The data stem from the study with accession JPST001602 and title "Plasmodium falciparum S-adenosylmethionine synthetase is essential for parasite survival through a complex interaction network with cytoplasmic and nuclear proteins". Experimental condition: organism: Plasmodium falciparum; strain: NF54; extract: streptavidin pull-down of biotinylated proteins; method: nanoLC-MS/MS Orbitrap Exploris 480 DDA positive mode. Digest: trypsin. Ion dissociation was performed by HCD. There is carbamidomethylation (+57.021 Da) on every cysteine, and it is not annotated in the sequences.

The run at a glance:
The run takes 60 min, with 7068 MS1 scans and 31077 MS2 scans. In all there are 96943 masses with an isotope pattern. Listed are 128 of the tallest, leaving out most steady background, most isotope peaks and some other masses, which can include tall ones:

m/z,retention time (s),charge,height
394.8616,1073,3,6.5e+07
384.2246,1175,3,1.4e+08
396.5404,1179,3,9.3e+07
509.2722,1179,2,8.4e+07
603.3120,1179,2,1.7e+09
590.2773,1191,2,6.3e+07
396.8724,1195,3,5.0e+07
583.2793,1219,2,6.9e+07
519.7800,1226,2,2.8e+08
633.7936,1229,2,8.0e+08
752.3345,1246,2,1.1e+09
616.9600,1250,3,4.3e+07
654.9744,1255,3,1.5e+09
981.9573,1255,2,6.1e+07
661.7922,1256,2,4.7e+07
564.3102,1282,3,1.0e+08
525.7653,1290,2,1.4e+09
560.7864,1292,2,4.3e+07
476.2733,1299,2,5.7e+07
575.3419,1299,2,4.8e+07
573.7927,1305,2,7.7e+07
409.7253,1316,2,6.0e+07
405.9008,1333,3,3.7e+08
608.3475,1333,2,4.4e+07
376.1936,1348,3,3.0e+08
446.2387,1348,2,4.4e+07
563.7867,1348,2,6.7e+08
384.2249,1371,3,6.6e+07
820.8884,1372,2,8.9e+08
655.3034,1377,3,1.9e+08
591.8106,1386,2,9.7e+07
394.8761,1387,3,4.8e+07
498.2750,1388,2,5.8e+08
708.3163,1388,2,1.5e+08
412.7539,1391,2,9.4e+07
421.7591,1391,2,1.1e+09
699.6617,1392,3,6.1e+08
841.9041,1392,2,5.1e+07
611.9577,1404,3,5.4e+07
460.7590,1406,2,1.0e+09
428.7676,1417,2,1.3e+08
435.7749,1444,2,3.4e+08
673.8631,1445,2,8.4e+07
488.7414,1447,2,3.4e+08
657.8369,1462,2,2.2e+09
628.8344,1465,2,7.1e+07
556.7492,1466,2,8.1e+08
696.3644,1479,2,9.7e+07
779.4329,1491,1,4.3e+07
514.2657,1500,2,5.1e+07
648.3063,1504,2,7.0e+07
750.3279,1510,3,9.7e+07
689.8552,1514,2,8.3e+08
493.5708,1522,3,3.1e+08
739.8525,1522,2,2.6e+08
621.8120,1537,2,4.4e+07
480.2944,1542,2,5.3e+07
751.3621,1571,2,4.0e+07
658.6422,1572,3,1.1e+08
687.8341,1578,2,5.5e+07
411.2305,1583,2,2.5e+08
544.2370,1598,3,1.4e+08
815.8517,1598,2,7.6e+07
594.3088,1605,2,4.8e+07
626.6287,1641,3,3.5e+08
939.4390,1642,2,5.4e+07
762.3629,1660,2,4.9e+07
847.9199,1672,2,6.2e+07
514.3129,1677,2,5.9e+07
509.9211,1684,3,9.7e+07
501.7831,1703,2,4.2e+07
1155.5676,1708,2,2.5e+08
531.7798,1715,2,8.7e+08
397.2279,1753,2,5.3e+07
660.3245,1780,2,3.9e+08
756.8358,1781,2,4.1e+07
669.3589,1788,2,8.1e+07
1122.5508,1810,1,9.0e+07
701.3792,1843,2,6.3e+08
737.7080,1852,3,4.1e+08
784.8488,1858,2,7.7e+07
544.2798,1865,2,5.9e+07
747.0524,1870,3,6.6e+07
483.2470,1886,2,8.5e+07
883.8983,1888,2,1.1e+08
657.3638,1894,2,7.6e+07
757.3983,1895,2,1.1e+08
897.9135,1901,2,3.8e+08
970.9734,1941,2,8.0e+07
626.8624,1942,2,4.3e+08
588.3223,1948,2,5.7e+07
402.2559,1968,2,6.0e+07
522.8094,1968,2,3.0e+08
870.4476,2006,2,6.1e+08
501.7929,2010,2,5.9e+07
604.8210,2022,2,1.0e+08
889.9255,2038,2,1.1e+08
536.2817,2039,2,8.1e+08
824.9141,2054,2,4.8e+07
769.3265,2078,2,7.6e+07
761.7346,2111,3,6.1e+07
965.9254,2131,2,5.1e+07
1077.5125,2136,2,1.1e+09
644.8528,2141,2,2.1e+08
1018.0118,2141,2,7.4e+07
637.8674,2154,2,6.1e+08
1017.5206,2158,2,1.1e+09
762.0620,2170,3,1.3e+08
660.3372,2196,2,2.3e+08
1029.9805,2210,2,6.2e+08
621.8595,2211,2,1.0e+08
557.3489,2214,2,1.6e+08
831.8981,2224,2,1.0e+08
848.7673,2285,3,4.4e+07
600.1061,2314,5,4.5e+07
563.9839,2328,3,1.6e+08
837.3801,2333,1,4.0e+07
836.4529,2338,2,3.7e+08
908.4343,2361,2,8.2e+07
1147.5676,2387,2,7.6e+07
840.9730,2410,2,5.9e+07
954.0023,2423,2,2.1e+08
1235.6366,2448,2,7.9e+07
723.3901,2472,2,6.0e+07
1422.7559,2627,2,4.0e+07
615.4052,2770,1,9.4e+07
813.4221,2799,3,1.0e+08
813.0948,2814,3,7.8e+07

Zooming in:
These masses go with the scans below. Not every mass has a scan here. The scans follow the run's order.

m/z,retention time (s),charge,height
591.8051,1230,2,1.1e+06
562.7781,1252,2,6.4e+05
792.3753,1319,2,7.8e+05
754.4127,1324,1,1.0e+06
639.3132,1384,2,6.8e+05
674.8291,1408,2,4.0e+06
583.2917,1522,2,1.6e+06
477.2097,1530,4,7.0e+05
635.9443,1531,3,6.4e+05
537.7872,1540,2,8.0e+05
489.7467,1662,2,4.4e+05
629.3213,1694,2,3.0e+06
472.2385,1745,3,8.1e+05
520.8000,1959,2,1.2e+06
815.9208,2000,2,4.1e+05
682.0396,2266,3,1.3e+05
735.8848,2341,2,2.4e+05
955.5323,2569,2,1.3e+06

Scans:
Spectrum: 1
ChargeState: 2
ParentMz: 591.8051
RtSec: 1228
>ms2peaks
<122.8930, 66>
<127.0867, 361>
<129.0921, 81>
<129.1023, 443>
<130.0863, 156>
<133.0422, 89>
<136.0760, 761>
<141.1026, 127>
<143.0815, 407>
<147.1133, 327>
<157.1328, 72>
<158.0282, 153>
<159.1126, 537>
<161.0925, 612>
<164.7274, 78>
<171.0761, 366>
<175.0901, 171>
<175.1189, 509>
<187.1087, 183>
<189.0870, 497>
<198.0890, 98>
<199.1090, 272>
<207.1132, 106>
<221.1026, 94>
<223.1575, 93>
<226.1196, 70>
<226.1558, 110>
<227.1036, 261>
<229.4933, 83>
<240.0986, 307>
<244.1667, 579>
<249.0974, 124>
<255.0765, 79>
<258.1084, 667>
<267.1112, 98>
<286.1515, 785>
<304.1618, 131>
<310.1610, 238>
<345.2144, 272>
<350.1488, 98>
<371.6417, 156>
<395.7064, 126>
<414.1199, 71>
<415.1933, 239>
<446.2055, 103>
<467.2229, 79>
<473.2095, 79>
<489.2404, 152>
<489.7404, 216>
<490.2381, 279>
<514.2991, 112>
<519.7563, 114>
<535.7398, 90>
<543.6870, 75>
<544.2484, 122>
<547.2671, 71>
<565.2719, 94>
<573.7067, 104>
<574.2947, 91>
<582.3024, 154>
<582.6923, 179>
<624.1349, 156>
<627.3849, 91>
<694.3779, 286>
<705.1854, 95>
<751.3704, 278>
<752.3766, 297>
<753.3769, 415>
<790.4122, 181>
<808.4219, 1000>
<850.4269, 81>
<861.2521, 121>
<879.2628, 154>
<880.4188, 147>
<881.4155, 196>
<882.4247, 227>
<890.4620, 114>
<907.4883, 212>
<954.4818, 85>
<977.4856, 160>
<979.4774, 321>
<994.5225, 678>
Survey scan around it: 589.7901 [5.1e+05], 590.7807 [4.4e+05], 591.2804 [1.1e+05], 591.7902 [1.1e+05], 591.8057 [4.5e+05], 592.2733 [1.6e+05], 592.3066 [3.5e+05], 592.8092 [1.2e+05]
Candidate: STSVNTTFTPK
Confidence in the match: 0.99
Ions assigned:
ion	m/z
y(1)-H2O	129.1023
y(1)-NH3	130.0863
y(1)	147.1133
a(2)	161.0925
b(2)-H2O	171.0761
b(2)	189.0870
y(2)-H2O	226.1558
y(2)	244.1667
b(3)-H2O	258.1084
y(3)	345.2144
y(7)-H2O^2	395.7064
y(6)	694.3779
y(7)-H2O	790.4122
y(7)	808.4219
y(8)-NH3	890.4620
y(8)	907.4883
y(9)	994.5225

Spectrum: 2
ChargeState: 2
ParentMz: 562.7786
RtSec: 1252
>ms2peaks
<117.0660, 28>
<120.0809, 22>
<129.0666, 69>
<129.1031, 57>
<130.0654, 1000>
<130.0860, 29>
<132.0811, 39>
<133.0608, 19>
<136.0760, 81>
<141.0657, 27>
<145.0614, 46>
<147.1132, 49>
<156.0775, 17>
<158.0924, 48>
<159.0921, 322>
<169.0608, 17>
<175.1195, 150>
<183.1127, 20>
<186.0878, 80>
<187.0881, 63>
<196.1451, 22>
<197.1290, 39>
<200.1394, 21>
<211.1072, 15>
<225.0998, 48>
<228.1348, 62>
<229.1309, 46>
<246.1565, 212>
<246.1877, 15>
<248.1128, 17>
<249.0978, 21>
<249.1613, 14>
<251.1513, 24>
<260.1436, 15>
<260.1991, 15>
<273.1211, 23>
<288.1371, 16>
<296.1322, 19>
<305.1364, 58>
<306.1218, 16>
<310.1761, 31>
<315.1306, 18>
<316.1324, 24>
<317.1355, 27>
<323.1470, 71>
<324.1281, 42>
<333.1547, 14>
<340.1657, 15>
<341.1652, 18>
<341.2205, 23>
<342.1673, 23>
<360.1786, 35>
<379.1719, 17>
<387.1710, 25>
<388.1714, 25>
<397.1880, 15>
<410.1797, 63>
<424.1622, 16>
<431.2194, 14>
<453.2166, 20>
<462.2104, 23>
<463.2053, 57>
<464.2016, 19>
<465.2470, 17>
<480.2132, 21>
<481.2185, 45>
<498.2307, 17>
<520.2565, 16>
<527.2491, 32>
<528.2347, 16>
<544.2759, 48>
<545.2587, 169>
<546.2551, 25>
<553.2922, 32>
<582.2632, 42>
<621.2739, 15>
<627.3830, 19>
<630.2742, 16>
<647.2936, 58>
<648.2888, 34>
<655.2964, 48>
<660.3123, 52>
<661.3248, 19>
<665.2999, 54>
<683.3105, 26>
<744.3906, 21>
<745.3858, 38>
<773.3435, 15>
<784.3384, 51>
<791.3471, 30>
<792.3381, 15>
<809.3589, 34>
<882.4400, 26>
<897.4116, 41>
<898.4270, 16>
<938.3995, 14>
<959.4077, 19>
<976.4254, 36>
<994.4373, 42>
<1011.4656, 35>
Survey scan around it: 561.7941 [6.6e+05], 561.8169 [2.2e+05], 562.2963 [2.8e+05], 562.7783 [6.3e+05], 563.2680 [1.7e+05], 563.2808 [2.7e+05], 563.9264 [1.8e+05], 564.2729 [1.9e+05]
Candidate: INIESEEYK
Confidence in the match: 0.90
Ions assigned:
ion	m/z
y(1)-H2O	129.1031
y(1)-NH3	130.0860
Y immonium	136.0760
y(1)	147.1132
a(2)	200.1394
b(2)-NH3	211.1072
b(2)	228.1348
y(2)	310.1761
b(3)	341.2205
y(5)	655.2964
y(6)	784.3384
y(8)-NH3	994.4373
y(8)	1011.4656

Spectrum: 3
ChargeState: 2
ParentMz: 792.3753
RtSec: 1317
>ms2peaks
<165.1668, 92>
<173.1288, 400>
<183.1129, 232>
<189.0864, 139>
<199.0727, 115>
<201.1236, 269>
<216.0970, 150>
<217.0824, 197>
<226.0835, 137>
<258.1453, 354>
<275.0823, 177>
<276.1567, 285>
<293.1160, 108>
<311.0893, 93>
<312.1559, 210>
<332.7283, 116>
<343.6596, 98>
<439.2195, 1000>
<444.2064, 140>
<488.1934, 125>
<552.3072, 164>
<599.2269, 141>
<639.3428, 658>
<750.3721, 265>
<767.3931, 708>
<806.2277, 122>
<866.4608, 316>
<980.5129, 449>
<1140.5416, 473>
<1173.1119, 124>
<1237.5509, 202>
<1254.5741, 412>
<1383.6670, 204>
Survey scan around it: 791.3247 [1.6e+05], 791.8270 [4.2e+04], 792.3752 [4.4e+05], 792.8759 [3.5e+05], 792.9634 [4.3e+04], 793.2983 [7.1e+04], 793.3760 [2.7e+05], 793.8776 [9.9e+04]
Candidate: LSENCNVQSIYEK
Confidence in the match: 0.99
Ions assigned:
ion	m/z
a(2)	173.1288
b(2)-H2O	183.1129
internal-SE-CO	189.0864
internal-SE-H2O	199.0727
b(2)	201.1236
internal-QS	216.0970
internal-SE	217.0824
y(2)-H2O	258.1453
internal-NC	275.0823
y(2)	276.1567
internal-YE	293.1160
b(3)-H2O	312.1559
y(3)	439.2195
b(4)	444.2064
internal-NCNV	488.1934
y(4)	552.3072
y(5)	639.3428
y(6)-NH3	750.3721
y(6)	767.3931
y(7)	866.4608
y(8)	980.5129
y(9)	1140.5416
y(10)-NH3	1237.5509
y(10)	1254.5741

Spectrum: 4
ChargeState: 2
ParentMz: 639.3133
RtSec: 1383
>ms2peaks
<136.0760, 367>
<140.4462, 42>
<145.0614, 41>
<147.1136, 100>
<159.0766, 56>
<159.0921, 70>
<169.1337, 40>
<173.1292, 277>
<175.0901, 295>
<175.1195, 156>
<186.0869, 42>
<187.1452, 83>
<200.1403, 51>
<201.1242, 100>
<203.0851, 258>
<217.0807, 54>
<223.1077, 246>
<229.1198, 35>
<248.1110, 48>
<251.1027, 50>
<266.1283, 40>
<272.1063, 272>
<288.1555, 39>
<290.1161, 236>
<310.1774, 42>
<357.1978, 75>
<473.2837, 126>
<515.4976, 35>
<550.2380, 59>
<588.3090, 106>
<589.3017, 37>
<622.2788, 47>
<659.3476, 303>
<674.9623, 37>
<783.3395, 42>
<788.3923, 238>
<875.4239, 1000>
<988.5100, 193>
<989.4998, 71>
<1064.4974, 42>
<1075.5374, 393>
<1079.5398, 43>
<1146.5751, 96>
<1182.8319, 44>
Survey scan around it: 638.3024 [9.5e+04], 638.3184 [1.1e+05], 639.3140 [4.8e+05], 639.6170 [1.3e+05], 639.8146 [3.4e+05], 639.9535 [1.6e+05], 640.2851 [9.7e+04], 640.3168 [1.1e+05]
Candidate: MASISEADNAIR
Confidence in the match: 0.99
Ions assigned:
ion	m/z
internal-AS	159.0766
internal-SI-CO	173.1292
a(2)	175.0901
y(1)	175.1195
internal-NA	186.0869
internal-SI	201.1242
b(2)	203.0851
internal-SE	217.0807
b(3)-H2O	272.1063
internal-SIS	288.1555
b(3)	290.1161
y(4)	473.2837
y(5)	588.3090
y(6)	659.3476
y(7)	788.3923
y(8)	875.4239
y(9)	988.5100
y(10)	1075.5374
y(11)	1146.5751

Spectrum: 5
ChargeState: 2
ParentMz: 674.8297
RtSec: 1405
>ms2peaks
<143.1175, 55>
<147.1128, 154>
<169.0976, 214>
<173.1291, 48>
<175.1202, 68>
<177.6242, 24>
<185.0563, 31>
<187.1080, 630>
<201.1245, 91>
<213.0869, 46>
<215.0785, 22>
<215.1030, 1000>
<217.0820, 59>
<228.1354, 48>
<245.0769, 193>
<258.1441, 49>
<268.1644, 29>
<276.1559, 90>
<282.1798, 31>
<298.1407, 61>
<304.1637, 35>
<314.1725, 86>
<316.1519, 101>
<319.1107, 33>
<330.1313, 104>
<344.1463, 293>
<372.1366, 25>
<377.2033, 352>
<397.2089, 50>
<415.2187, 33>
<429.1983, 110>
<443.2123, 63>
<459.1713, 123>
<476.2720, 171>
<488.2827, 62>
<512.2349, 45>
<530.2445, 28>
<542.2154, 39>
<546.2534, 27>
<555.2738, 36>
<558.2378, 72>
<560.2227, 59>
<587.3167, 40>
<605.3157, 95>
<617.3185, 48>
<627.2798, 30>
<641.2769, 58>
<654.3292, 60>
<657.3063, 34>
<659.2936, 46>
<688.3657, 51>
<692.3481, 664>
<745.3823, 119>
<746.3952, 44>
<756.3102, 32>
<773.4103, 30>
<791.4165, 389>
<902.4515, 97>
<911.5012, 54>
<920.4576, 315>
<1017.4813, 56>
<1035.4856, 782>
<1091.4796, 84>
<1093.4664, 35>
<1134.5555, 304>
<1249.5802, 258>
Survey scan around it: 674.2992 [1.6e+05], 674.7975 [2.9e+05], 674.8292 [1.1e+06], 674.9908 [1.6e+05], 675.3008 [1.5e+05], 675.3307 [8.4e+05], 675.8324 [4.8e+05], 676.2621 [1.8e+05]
Candidate: VDVDEVSEVTEK
Confidence in the match: 0.99
Ions assigned:
ion	m/z
y(1)	147.1128
internal-VT-CO	173.1291
a(2)	187.1080
internal-VT	201.1245
b(2)	215.1030
internal-SE	217.0820
internal-DE	245.0769
y(2)-H2O	258.1441
y(2)	276.1559
internal-EVS-H2O	298.1407
b(3)	314.1725
internal-EVS	316.1519
internal-DVD	330.1313
internal-VDE	344.1463
y(3)	377.2033
internal-VSEV	415.2187
b(4)	429.1983
internal-VDEV	443.2123
internal-DVDE	459.1713
y(4)	476.2720
a(5)	530.2445
b(5)	558.2378
y(5)	605.3157
b(6)	657.3063
y(6)	692.3481
y(7)-H2O	773.4103
y(7)	791.4165
y(8)-H2O	902.4515
y(8)	920.4576
y(9)-H2O	1017.4813
y(9)	1035.4856
y(10)	1134.5555
y(11)	1249.5802

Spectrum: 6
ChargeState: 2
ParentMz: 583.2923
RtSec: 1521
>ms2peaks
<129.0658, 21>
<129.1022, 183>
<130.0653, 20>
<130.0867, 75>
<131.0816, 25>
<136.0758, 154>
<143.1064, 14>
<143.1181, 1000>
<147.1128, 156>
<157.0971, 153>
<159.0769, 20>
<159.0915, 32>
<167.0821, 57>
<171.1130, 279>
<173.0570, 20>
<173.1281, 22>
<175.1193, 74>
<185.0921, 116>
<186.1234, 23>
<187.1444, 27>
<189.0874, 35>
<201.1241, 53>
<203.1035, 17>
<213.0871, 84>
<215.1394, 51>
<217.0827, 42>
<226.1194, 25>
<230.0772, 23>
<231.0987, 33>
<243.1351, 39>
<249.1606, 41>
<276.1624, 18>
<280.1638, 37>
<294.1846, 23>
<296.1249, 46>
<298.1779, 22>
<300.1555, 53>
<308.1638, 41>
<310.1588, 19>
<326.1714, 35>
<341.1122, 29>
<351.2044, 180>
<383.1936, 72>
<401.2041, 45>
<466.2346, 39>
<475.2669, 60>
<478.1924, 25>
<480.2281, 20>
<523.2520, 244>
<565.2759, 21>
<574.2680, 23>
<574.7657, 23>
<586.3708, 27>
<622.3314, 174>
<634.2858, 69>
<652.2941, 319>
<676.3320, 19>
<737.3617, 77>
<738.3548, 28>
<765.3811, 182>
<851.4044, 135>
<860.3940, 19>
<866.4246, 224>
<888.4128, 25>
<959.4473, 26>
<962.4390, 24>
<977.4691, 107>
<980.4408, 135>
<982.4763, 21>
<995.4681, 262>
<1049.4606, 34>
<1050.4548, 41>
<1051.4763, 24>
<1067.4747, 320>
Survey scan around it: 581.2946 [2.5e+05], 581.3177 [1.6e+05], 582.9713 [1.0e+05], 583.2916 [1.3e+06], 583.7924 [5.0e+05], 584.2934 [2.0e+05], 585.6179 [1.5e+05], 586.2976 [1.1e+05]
Candidate: GIETIEGDGFK
Confidence in the match: 0.99
Ions assigned:
ion	m/z
y(1)-H2O	129.1022
y(1)-NH3	130.0867
a(2)	143.1181
y(1)	147.1128
b(2)	171.1130
internal-GD	173.0570
internal-TI-CO	187.1444
internal-ET-CO	203.1035
internal-ET-H2O	213.0871
internal-TI	215.1394
internal-GDG	230.0772
internal-ET	231.0987
internal-IE	243.1351
y(2)	294.1846
b(3)	300.1555
y(3)	351.2044
y(7)^2	383.1936
b(4)	401.2041
y(4)	466.2346
y(5)	523.2520
y(6)-H2O	634.2858
y(6)	652.2941
y(7)	765.3811
y(8)	866.4246
y(9)-H2O	977.4691
y(9)	995.4681

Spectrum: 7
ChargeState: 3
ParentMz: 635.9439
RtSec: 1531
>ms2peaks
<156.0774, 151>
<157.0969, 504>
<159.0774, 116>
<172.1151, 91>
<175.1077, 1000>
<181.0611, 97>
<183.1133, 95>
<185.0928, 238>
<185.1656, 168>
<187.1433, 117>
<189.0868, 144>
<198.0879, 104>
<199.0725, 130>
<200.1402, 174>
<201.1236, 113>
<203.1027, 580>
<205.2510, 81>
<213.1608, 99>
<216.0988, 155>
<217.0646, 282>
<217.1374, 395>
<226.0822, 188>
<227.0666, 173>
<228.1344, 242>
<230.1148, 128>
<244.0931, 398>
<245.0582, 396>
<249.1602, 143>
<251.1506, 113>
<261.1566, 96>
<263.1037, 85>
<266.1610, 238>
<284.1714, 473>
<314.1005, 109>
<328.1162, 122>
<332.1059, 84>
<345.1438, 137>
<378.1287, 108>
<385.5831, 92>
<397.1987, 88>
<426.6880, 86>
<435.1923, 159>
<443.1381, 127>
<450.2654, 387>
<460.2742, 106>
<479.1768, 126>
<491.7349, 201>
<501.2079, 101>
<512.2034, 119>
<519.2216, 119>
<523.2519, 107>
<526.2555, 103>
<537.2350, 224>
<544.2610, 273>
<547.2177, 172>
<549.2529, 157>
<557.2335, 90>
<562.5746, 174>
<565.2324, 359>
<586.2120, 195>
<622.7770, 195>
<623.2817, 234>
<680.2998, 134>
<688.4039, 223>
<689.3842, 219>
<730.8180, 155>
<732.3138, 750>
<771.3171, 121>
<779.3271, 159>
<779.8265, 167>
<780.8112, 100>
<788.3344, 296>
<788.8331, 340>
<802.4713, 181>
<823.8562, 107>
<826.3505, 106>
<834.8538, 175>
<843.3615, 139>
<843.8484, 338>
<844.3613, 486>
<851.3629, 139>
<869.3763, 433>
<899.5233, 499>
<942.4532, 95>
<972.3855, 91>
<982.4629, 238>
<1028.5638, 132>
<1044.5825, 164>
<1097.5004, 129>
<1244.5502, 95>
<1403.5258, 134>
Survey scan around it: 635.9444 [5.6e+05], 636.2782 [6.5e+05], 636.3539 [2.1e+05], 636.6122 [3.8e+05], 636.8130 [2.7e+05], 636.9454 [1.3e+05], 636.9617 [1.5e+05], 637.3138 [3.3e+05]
Candidate: TTQDTDFDLHGMMEHK
Confidence in the match: 0.99
Ions assigned:
ion	m/z
a(2)	175.1077
b(2)-H2O	185.0928
b(2)	203.1027
y(2)-H2O	266.1610
y(2)	284.1714
internal-TQD	345.1438
internal-DFD	378.1287
y(7)^2	435.1923
internal-DTDF	479.1768
y(8)^2	491.7349
y(4)	544.2610
y(9)^2	549.2529
y(10)^2	622.7770
y(10)^2 M+1	623.2817
y(11)^2	680.2998
y(12)^2	730.8180
y(6)	732.3138
y(13)-H2O^2	779.3271
y(13)-NH3^2	779.8265
y(13)^2	788.3344
y(13)^2 M+1	788.8331
y(14)-H2O^2	843.3615
y(14)-NH3^2	843.8484
y(7)-H2O	851.3629
y(7)	869.3763
y(8)	982.4629
y(9)	1097.5004
y(10)	1244.5502

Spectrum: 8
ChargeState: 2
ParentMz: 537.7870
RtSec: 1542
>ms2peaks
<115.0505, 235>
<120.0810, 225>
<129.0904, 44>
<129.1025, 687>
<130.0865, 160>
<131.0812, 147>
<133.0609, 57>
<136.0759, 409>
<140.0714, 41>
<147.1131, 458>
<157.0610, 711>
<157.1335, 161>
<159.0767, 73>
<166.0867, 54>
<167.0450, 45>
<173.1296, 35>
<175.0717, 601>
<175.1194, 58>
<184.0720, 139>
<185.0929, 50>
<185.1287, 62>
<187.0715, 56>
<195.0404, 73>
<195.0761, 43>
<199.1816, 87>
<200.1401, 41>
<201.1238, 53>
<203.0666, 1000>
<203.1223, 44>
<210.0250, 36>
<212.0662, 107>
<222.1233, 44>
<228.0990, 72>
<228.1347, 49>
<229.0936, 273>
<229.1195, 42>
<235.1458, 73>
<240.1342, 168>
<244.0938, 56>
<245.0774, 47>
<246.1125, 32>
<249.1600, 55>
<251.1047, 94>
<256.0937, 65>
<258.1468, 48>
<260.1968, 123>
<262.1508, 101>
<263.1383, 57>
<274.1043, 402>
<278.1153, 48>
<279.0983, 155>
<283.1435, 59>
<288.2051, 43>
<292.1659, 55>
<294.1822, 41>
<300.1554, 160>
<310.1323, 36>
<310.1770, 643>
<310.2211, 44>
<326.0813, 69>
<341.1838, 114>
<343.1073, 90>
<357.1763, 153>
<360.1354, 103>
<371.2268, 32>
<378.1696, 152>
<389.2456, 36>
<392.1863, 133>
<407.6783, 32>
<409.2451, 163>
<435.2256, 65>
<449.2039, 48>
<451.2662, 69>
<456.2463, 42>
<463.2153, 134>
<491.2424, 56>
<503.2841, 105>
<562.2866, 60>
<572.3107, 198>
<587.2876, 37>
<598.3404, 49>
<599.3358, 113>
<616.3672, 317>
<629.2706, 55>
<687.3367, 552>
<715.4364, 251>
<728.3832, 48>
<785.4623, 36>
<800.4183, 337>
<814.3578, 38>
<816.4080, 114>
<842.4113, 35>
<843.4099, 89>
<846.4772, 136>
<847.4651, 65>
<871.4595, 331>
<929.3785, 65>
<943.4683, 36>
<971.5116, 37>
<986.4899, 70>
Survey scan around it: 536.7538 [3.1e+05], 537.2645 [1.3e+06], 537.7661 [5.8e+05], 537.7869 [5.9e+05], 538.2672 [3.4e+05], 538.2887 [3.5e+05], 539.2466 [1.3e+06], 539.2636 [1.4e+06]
Candidate: NNMVLNEIK
Confidence in the match: 0.99
Ions assigned:
ion	m/z
y(1)-H2O	129.1025
y(1)-NH3	130.0865
y(1)	147.1131
b(2)-NH3	212.0662
b(2)	229.0936
y(2)	260.1968
b(3)-NH3	343.1073
b(3)	360.1354
y(3)-H2O	371.2268
y(4)	503.2841
y(5)-NH3	599.3358
y(5)	616.3672
y(6)	715.4364
y(7)	846.4772
Another precursor seems to contribute: SDALDYVYK, 2+, precursor 537.26. Ions: b(2) 203.0666, b(3) 274.1043, y(2) 310.1770, y(3) 409.2451, y(4) 572.3107, y(5) 687.3367, y(6) 800.4183, y(7) 871.4595, y(8) 986.4899

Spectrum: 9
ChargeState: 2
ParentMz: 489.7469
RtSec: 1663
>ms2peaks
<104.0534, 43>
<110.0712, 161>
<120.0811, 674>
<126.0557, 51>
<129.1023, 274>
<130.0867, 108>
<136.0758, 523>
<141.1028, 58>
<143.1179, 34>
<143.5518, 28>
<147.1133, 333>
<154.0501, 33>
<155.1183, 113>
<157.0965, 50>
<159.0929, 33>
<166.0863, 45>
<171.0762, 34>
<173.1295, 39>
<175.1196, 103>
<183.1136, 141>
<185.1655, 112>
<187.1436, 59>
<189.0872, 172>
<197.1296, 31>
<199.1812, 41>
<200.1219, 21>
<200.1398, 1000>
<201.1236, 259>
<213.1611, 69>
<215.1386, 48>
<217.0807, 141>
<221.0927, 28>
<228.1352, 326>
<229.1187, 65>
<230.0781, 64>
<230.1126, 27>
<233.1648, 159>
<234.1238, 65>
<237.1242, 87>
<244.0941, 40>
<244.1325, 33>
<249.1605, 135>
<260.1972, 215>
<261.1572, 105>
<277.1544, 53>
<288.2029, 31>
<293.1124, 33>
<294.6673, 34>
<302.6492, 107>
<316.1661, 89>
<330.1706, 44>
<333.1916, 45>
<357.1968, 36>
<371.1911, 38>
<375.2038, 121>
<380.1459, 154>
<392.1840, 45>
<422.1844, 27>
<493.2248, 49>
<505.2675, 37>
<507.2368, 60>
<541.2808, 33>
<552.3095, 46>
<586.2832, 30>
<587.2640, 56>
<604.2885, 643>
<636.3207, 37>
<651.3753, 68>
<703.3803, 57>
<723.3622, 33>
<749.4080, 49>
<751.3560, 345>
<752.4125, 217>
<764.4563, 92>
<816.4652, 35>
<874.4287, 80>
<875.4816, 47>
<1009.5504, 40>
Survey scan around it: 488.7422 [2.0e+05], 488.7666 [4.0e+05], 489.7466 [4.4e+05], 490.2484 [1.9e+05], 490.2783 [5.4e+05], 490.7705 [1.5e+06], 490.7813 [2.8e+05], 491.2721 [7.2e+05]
Candidate: NLFPSMNR
Confidence in the match: 0.85
Close rivals: something unlisted, 0.15
Ions assigned:
ion	m/z
M immonium	104.0534
F immonium	120.0811
y(1)	175.1196
a(2)	200.1398
b(2)	228.1352
y(5)^2	302.6492
b(3)-H2O	357.1968
b(3)	375.2038
y(4)	507.2368
b(5)-H2O	541.2808
y(5)-H2O	586.2832
y(5)-NH3	587.2640
y(5)	604.2885
y(6)	751.3560

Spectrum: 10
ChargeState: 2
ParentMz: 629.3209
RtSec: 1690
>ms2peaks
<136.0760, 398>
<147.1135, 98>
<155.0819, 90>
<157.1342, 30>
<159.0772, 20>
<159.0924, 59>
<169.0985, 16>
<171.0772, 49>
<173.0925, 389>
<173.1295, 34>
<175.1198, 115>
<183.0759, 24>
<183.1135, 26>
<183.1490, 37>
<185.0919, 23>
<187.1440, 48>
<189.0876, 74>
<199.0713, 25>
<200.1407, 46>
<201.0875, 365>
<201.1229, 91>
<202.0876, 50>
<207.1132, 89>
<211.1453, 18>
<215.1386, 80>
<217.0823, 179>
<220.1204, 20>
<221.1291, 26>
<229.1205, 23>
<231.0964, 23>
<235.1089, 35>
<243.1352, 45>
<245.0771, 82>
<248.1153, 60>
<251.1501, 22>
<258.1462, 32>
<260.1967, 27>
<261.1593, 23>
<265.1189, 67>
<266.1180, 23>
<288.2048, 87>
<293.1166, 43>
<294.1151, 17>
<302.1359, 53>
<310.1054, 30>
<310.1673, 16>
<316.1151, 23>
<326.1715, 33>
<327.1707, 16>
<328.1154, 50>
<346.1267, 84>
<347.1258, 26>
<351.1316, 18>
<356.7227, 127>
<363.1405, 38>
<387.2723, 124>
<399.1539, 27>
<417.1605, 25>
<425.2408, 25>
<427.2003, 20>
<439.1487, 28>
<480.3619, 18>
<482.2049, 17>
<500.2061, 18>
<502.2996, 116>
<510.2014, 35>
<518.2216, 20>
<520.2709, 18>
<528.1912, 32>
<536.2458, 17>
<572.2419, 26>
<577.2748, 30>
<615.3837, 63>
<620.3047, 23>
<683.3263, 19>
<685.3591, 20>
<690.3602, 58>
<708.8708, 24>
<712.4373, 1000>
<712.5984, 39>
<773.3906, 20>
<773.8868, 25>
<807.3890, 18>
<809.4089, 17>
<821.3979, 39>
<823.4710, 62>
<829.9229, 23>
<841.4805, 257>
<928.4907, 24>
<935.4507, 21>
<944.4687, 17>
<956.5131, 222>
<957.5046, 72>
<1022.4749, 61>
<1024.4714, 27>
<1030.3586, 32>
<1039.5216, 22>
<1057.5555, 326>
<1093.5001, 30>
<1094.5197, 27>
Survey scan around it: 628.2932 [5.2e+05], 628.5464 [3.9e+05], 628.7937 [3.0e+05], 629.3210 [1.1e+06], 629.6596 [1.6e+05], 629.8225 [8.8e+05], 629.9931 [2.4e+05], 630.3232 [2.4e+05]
Candidate: AETDEPIDVLR
Confidence in the match: 0.99
Ions assigned:
ion	m/z
a(2)	173.0925
y(1)	175.1198
b(2)-H2O	183.0759
internal-PI-CO	183.1490
internal-TD-CO	189.0876
internal-TD-H2O	199.0713
b(2)	201.0875
internal-ID-CO	201.1229
internal-PI	211.1453
internal-TD	217.0823
internal-ID	229.1205
internal-ET	231.0964
internal-DE	245.0771
y(2)	288.2048
b(3)	302.1359
internal-PID	326.1715
internal-ETD-H2O	328.1154
internal-ETD	346.1267
y(6)^2	356.7227
y(3)	387.2723
b(4)-H2O	399.1539
b(4)	417.1605
internal-PIDV	425.2408
y(4)	502.2996
y(9)-H2O^2	520.2709
b(5)-H2O	528.1912
y(5)	615.3837
y(6)	712.4373
y(7)-H2O	823.4710
y(7)	841.4805
y(8)	956.5131
y(9)	1057.5555

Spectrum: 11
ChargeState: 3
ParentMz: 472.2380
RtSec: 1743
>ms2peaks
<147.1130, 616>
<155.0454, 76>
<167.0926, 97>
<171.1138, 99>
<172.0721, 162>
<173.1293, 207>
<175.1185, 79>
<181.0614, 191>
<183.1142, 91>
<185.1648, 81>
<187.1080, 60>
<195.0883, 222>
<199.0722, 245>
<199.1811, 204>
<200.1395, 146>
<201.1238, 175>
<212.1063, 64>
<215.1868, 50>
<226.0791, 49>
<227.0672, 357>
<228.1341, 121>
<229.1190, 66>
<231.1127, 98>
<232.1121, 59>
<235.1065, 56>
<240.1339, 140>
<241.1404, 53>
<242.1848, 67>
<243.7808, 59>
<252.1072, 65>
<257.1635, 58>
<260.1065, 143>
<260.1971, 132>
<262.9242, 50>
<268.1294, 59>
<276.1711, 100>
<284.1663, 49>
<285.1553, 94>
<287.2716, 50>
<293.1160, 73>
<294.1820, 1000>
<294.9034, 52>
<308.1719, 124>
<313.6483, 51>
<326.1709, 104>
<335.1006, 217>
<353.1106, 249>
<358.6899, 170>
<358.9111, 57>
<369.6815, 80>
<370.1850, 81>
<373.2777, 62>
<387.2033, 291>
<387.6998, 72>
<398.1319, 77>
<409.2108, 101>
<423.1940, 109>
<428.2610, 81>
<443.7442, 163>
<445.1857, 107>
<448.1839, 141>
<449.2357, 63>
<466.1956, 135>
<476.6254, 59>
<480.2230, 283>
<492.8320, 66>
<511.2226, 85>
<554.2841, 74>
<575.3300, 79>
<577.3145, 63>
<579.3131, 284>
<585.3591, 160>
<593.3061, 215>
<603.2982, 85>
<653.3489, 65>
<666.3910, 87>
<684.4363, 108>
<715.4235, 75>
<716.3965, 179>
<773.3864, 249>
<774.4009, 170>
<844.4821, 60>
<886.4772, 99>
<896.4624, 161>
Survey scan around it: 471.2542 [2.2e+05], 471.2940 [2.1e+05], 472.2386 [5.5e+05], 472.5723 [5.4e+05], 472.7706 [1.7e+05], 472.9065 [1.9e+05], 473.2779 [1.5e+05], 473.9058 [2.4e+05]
Candidate: LNDDAIFNDHIK
Confidence in the match: 0.50
Close rivals: something unlisted, 0.50
Ions assigned:
ion	m/z
y(1)	147.1130
a(2)	200.1395
b(2)	228.1341
y(2)-H2O	242.1848
y(2)	260.1971
y(6)^2	387.2033
y(7)^2	443.7442
y(6)	773.3864
y(7)	886.4772

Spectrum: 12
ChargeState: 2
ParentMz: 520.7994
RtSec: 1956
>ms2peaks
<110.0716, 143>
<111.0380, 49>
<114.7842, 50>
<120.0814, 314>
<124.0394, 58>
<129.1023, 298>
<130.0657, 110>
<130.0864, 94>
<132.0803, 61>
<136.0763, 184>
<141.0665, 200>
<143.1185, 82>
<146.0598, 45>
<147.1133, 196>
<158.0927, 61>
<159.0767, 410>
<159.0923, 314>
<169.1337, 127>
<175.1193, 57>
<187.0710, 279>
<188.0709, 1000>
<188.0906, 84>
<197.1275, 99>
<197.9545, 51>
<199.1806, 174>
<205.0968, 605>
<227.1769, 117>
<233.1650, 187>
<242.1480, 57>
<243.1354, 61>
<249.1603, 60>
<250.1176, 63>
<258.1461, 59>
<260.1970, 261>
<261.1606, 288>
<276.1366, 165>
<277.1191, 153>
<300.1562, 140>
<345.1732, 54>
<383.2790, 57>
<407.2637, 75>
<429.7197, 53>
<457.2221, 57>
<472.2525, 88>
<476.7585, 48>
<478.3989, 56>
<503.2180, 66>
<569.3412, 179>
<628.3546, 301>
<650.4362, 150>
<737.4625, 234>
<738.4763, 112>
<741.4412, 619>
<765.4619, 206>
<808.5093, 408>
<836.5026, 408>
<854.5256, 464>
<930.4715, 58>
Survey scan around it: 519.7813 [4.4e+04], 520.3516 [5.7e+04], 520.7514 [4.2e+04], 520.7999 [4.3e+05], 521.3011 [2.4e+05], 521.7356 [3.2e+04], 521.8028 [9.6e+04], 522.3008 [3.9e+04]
Candidate: GEILRPVAW
Confidence in the match: 0.99
Ions assigned:
ion	m/z
a(2)	159.0767
W immonium	159.0923
b(2)	187.0710
y(1)	205.0968
y(2)	276.1366
b(3)	300.1562
internal-ILR	383.2790
y(4)	472.2525
b(5)	569.3412
y(5)	628.3546
a(7)	737.4625
y(6)	741.4412
b(7)	765.4619
a(8)	808.5093
b(8)	836.5026
y(7)	854.5256

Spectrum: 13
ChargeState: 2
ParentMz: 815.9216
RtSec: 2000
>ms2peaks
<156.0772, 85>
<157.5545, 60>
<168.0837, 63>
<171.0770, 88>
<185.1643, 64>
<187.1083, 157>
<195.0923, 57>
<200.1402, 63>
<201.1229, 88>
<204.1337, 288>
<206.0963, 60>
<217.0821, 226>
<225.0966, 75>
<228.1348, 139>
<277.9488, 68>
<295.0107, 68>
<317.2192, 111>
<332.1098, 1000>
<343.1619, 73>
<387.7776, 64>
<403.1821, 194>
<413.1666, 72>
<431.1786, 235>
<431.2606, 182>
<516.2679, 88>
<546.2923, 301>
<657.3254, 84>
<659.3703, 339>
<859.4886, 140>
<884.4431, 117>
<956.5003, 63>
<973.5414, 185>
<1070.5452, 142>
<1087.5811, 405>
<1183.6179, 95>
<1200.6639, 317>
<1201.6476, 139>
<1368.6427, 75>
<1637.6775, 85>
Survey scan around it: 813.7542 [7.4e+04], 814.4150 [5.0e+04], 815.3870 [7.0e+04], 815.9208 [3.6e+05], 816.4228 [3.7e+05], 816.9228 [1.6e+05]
Candidate: TDDVLNNSIIDNIGK
Confidence in the match: 0.99
Ions assigned:
ion	m/z
y(2)-NH3	187.1083
internal-LN-CO	200.1402
internal-SI	201.1229
y(2)	204.1337
b(2)	217.0821
internal-LN	228.1348
y(3)	317.2192
b(3)	332.1098
internal-IDN	343.1619
a(4)	403.1821
b(4)-H2O	413.1666
b(4)	431.1786
y(4)	431.2606
y(5)	546.2923
y(6)	659.3703
y(8)	859.4886
y(9)-NH3	956.5003
y(9)	973.5414
y(10)-NH3	1070.5452
y(10)	1087.5811
y(11)-NH3	1183.6179
y(11)	1200.6639

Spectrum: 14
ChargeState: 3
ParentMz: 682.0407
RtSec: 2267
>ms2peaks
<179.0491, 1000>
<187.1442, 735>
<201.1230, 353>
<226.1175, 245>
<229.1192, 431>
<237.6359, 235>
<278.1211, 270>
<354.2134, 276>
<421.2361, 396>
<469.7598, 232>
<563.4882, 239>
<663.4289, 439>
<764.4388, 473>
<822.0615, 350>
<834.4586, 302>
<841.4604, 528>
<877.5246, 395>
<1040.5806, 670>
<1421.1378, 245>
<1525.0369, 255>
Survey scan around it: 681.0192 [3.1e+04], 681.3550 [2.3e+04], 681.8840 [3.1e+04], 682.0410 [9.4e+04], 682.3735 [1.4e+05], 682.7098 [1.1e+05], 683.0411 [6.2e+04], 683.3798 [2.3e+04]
Candidate: LDTLAHLLYYPQKPLVC
Confidence in the match: 0.90
Ions assigned:
ion	m/z
y(1)	179.0491
a(2)	201.1230
internal-PQ	226.1175
b(2)	229.1192
y(2)	278.1211
internal-PQK	354.2134
y(7)^2	421.2361
b(7)	764.4388
y(7)	841.4604
b(8)	877.5246
b(9)	1040.5806

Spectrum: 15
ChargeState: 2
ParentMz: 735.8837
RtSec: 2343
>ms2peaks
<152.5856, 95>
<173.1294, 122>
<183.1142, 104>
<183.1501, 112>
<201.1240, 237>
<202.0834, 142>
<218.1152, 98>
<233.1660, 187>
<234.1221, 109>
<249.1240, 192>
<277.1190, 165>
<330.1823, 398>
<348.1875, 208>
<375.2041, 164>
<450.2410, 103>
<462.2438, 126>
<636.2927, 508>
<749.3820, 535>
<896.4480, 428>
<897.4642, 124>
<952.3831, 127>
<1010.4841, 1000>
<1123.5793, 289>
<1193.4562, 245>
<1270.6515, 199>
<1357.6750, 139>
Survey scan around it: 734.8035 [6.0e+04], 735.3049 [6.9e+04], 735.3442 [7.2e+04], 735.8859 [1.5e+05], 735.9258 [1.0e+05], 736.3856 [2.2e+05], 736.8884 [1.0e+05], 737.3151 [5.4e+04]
Candidate: LSFINFISSSEAR
Confidence in the match: 0.99
Ions assigned:
ion	m/z
a(2)	173.1294
b(2)-H2O	183.1142
b(2)	201.1240
b(3)-H2O	330.1823
b(3)	348.1875
y(3)	375.2041
y(6)	636.2927
y(7)	749.3820
y(8)	896.4480
y(9)	1010.4841
y(10)	1123.5793
y(11)	1270.6515
y(12)	1357.6750

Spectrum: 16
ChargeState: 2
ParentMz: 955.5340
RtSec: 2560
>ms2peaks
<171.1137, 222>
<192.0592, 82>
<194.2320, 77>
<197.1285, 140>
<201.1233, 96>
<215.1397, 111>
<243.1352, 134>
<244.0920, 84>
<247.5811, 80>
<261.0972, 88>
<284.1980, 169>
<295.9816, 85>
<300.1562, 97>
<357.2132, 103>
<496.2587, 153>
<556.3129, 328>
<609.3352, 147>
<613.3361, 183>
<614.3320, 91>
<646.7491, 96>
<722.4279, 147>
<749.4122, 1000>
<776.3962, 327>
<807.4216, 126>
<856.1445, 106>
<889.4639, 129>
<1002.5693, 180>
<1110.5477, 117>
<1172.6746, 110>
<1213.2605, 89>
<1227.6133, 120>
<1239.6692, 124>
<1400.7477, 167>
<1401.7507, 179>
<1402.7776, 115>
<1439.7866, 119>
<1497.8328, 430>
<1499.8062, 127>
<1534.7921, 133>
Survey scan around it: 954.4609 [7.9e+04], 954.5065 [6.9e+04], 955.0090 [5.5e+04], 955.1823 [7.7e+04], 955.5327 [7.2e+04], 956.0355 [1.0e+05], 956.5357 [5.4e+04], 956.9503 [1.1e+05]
Candidate: IGIEPPMGILIYGPPGTGK
Confidence in the match: 0.99
Ions assigned:
ion	m/z
b(2)	171.1137
internal-IE-CO	215.1397
internal-IE	243.1352
b(3)	284.1980
internal-GIE	300.1562
internal-PPMGI	496.2587
y(6)	556.3129
y(7)	613.3361
y(15)^2	749.4122
y(8)	776.3962
y(10)	1002.5693
y(12)	1172.6746
y(14)	1400.7477
y(14) M+1	1401.7507
y(15)	1497.8328

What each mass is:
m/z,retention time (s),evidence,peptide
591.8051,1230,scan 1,STSVNTTFTPK
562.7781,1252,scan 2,INIESEEYK
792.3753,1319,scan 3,LSENCNVQSIYEK
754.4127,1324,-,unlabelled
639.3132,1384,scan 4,MASISEADNAIR
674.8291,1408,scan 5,VDVDEVSEVTEK
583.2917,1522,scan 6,GIETIEGDGFK
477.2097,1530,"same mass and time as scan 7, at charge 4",TTQDTDFDLHGMMEHK
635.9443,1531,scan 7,TTQDTDFDLHGMMEHK
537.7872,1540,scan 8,NNMVLNEIK
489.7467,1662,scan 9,NLFPSMNR
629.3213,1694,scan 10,AETDEPIDVLR
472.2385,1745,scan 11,LNDDAIFNDHIK (only a guess)
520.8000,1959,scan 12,GEILRPVAW
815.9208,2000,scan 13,TDDVLNNSIIDNIGK
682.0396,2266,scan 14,LDTLAHLLYYPQKPLVC
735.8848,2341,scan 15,LSFINFISSSEAR
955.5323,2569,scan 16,IGIEPPMGILIYGPPGTGK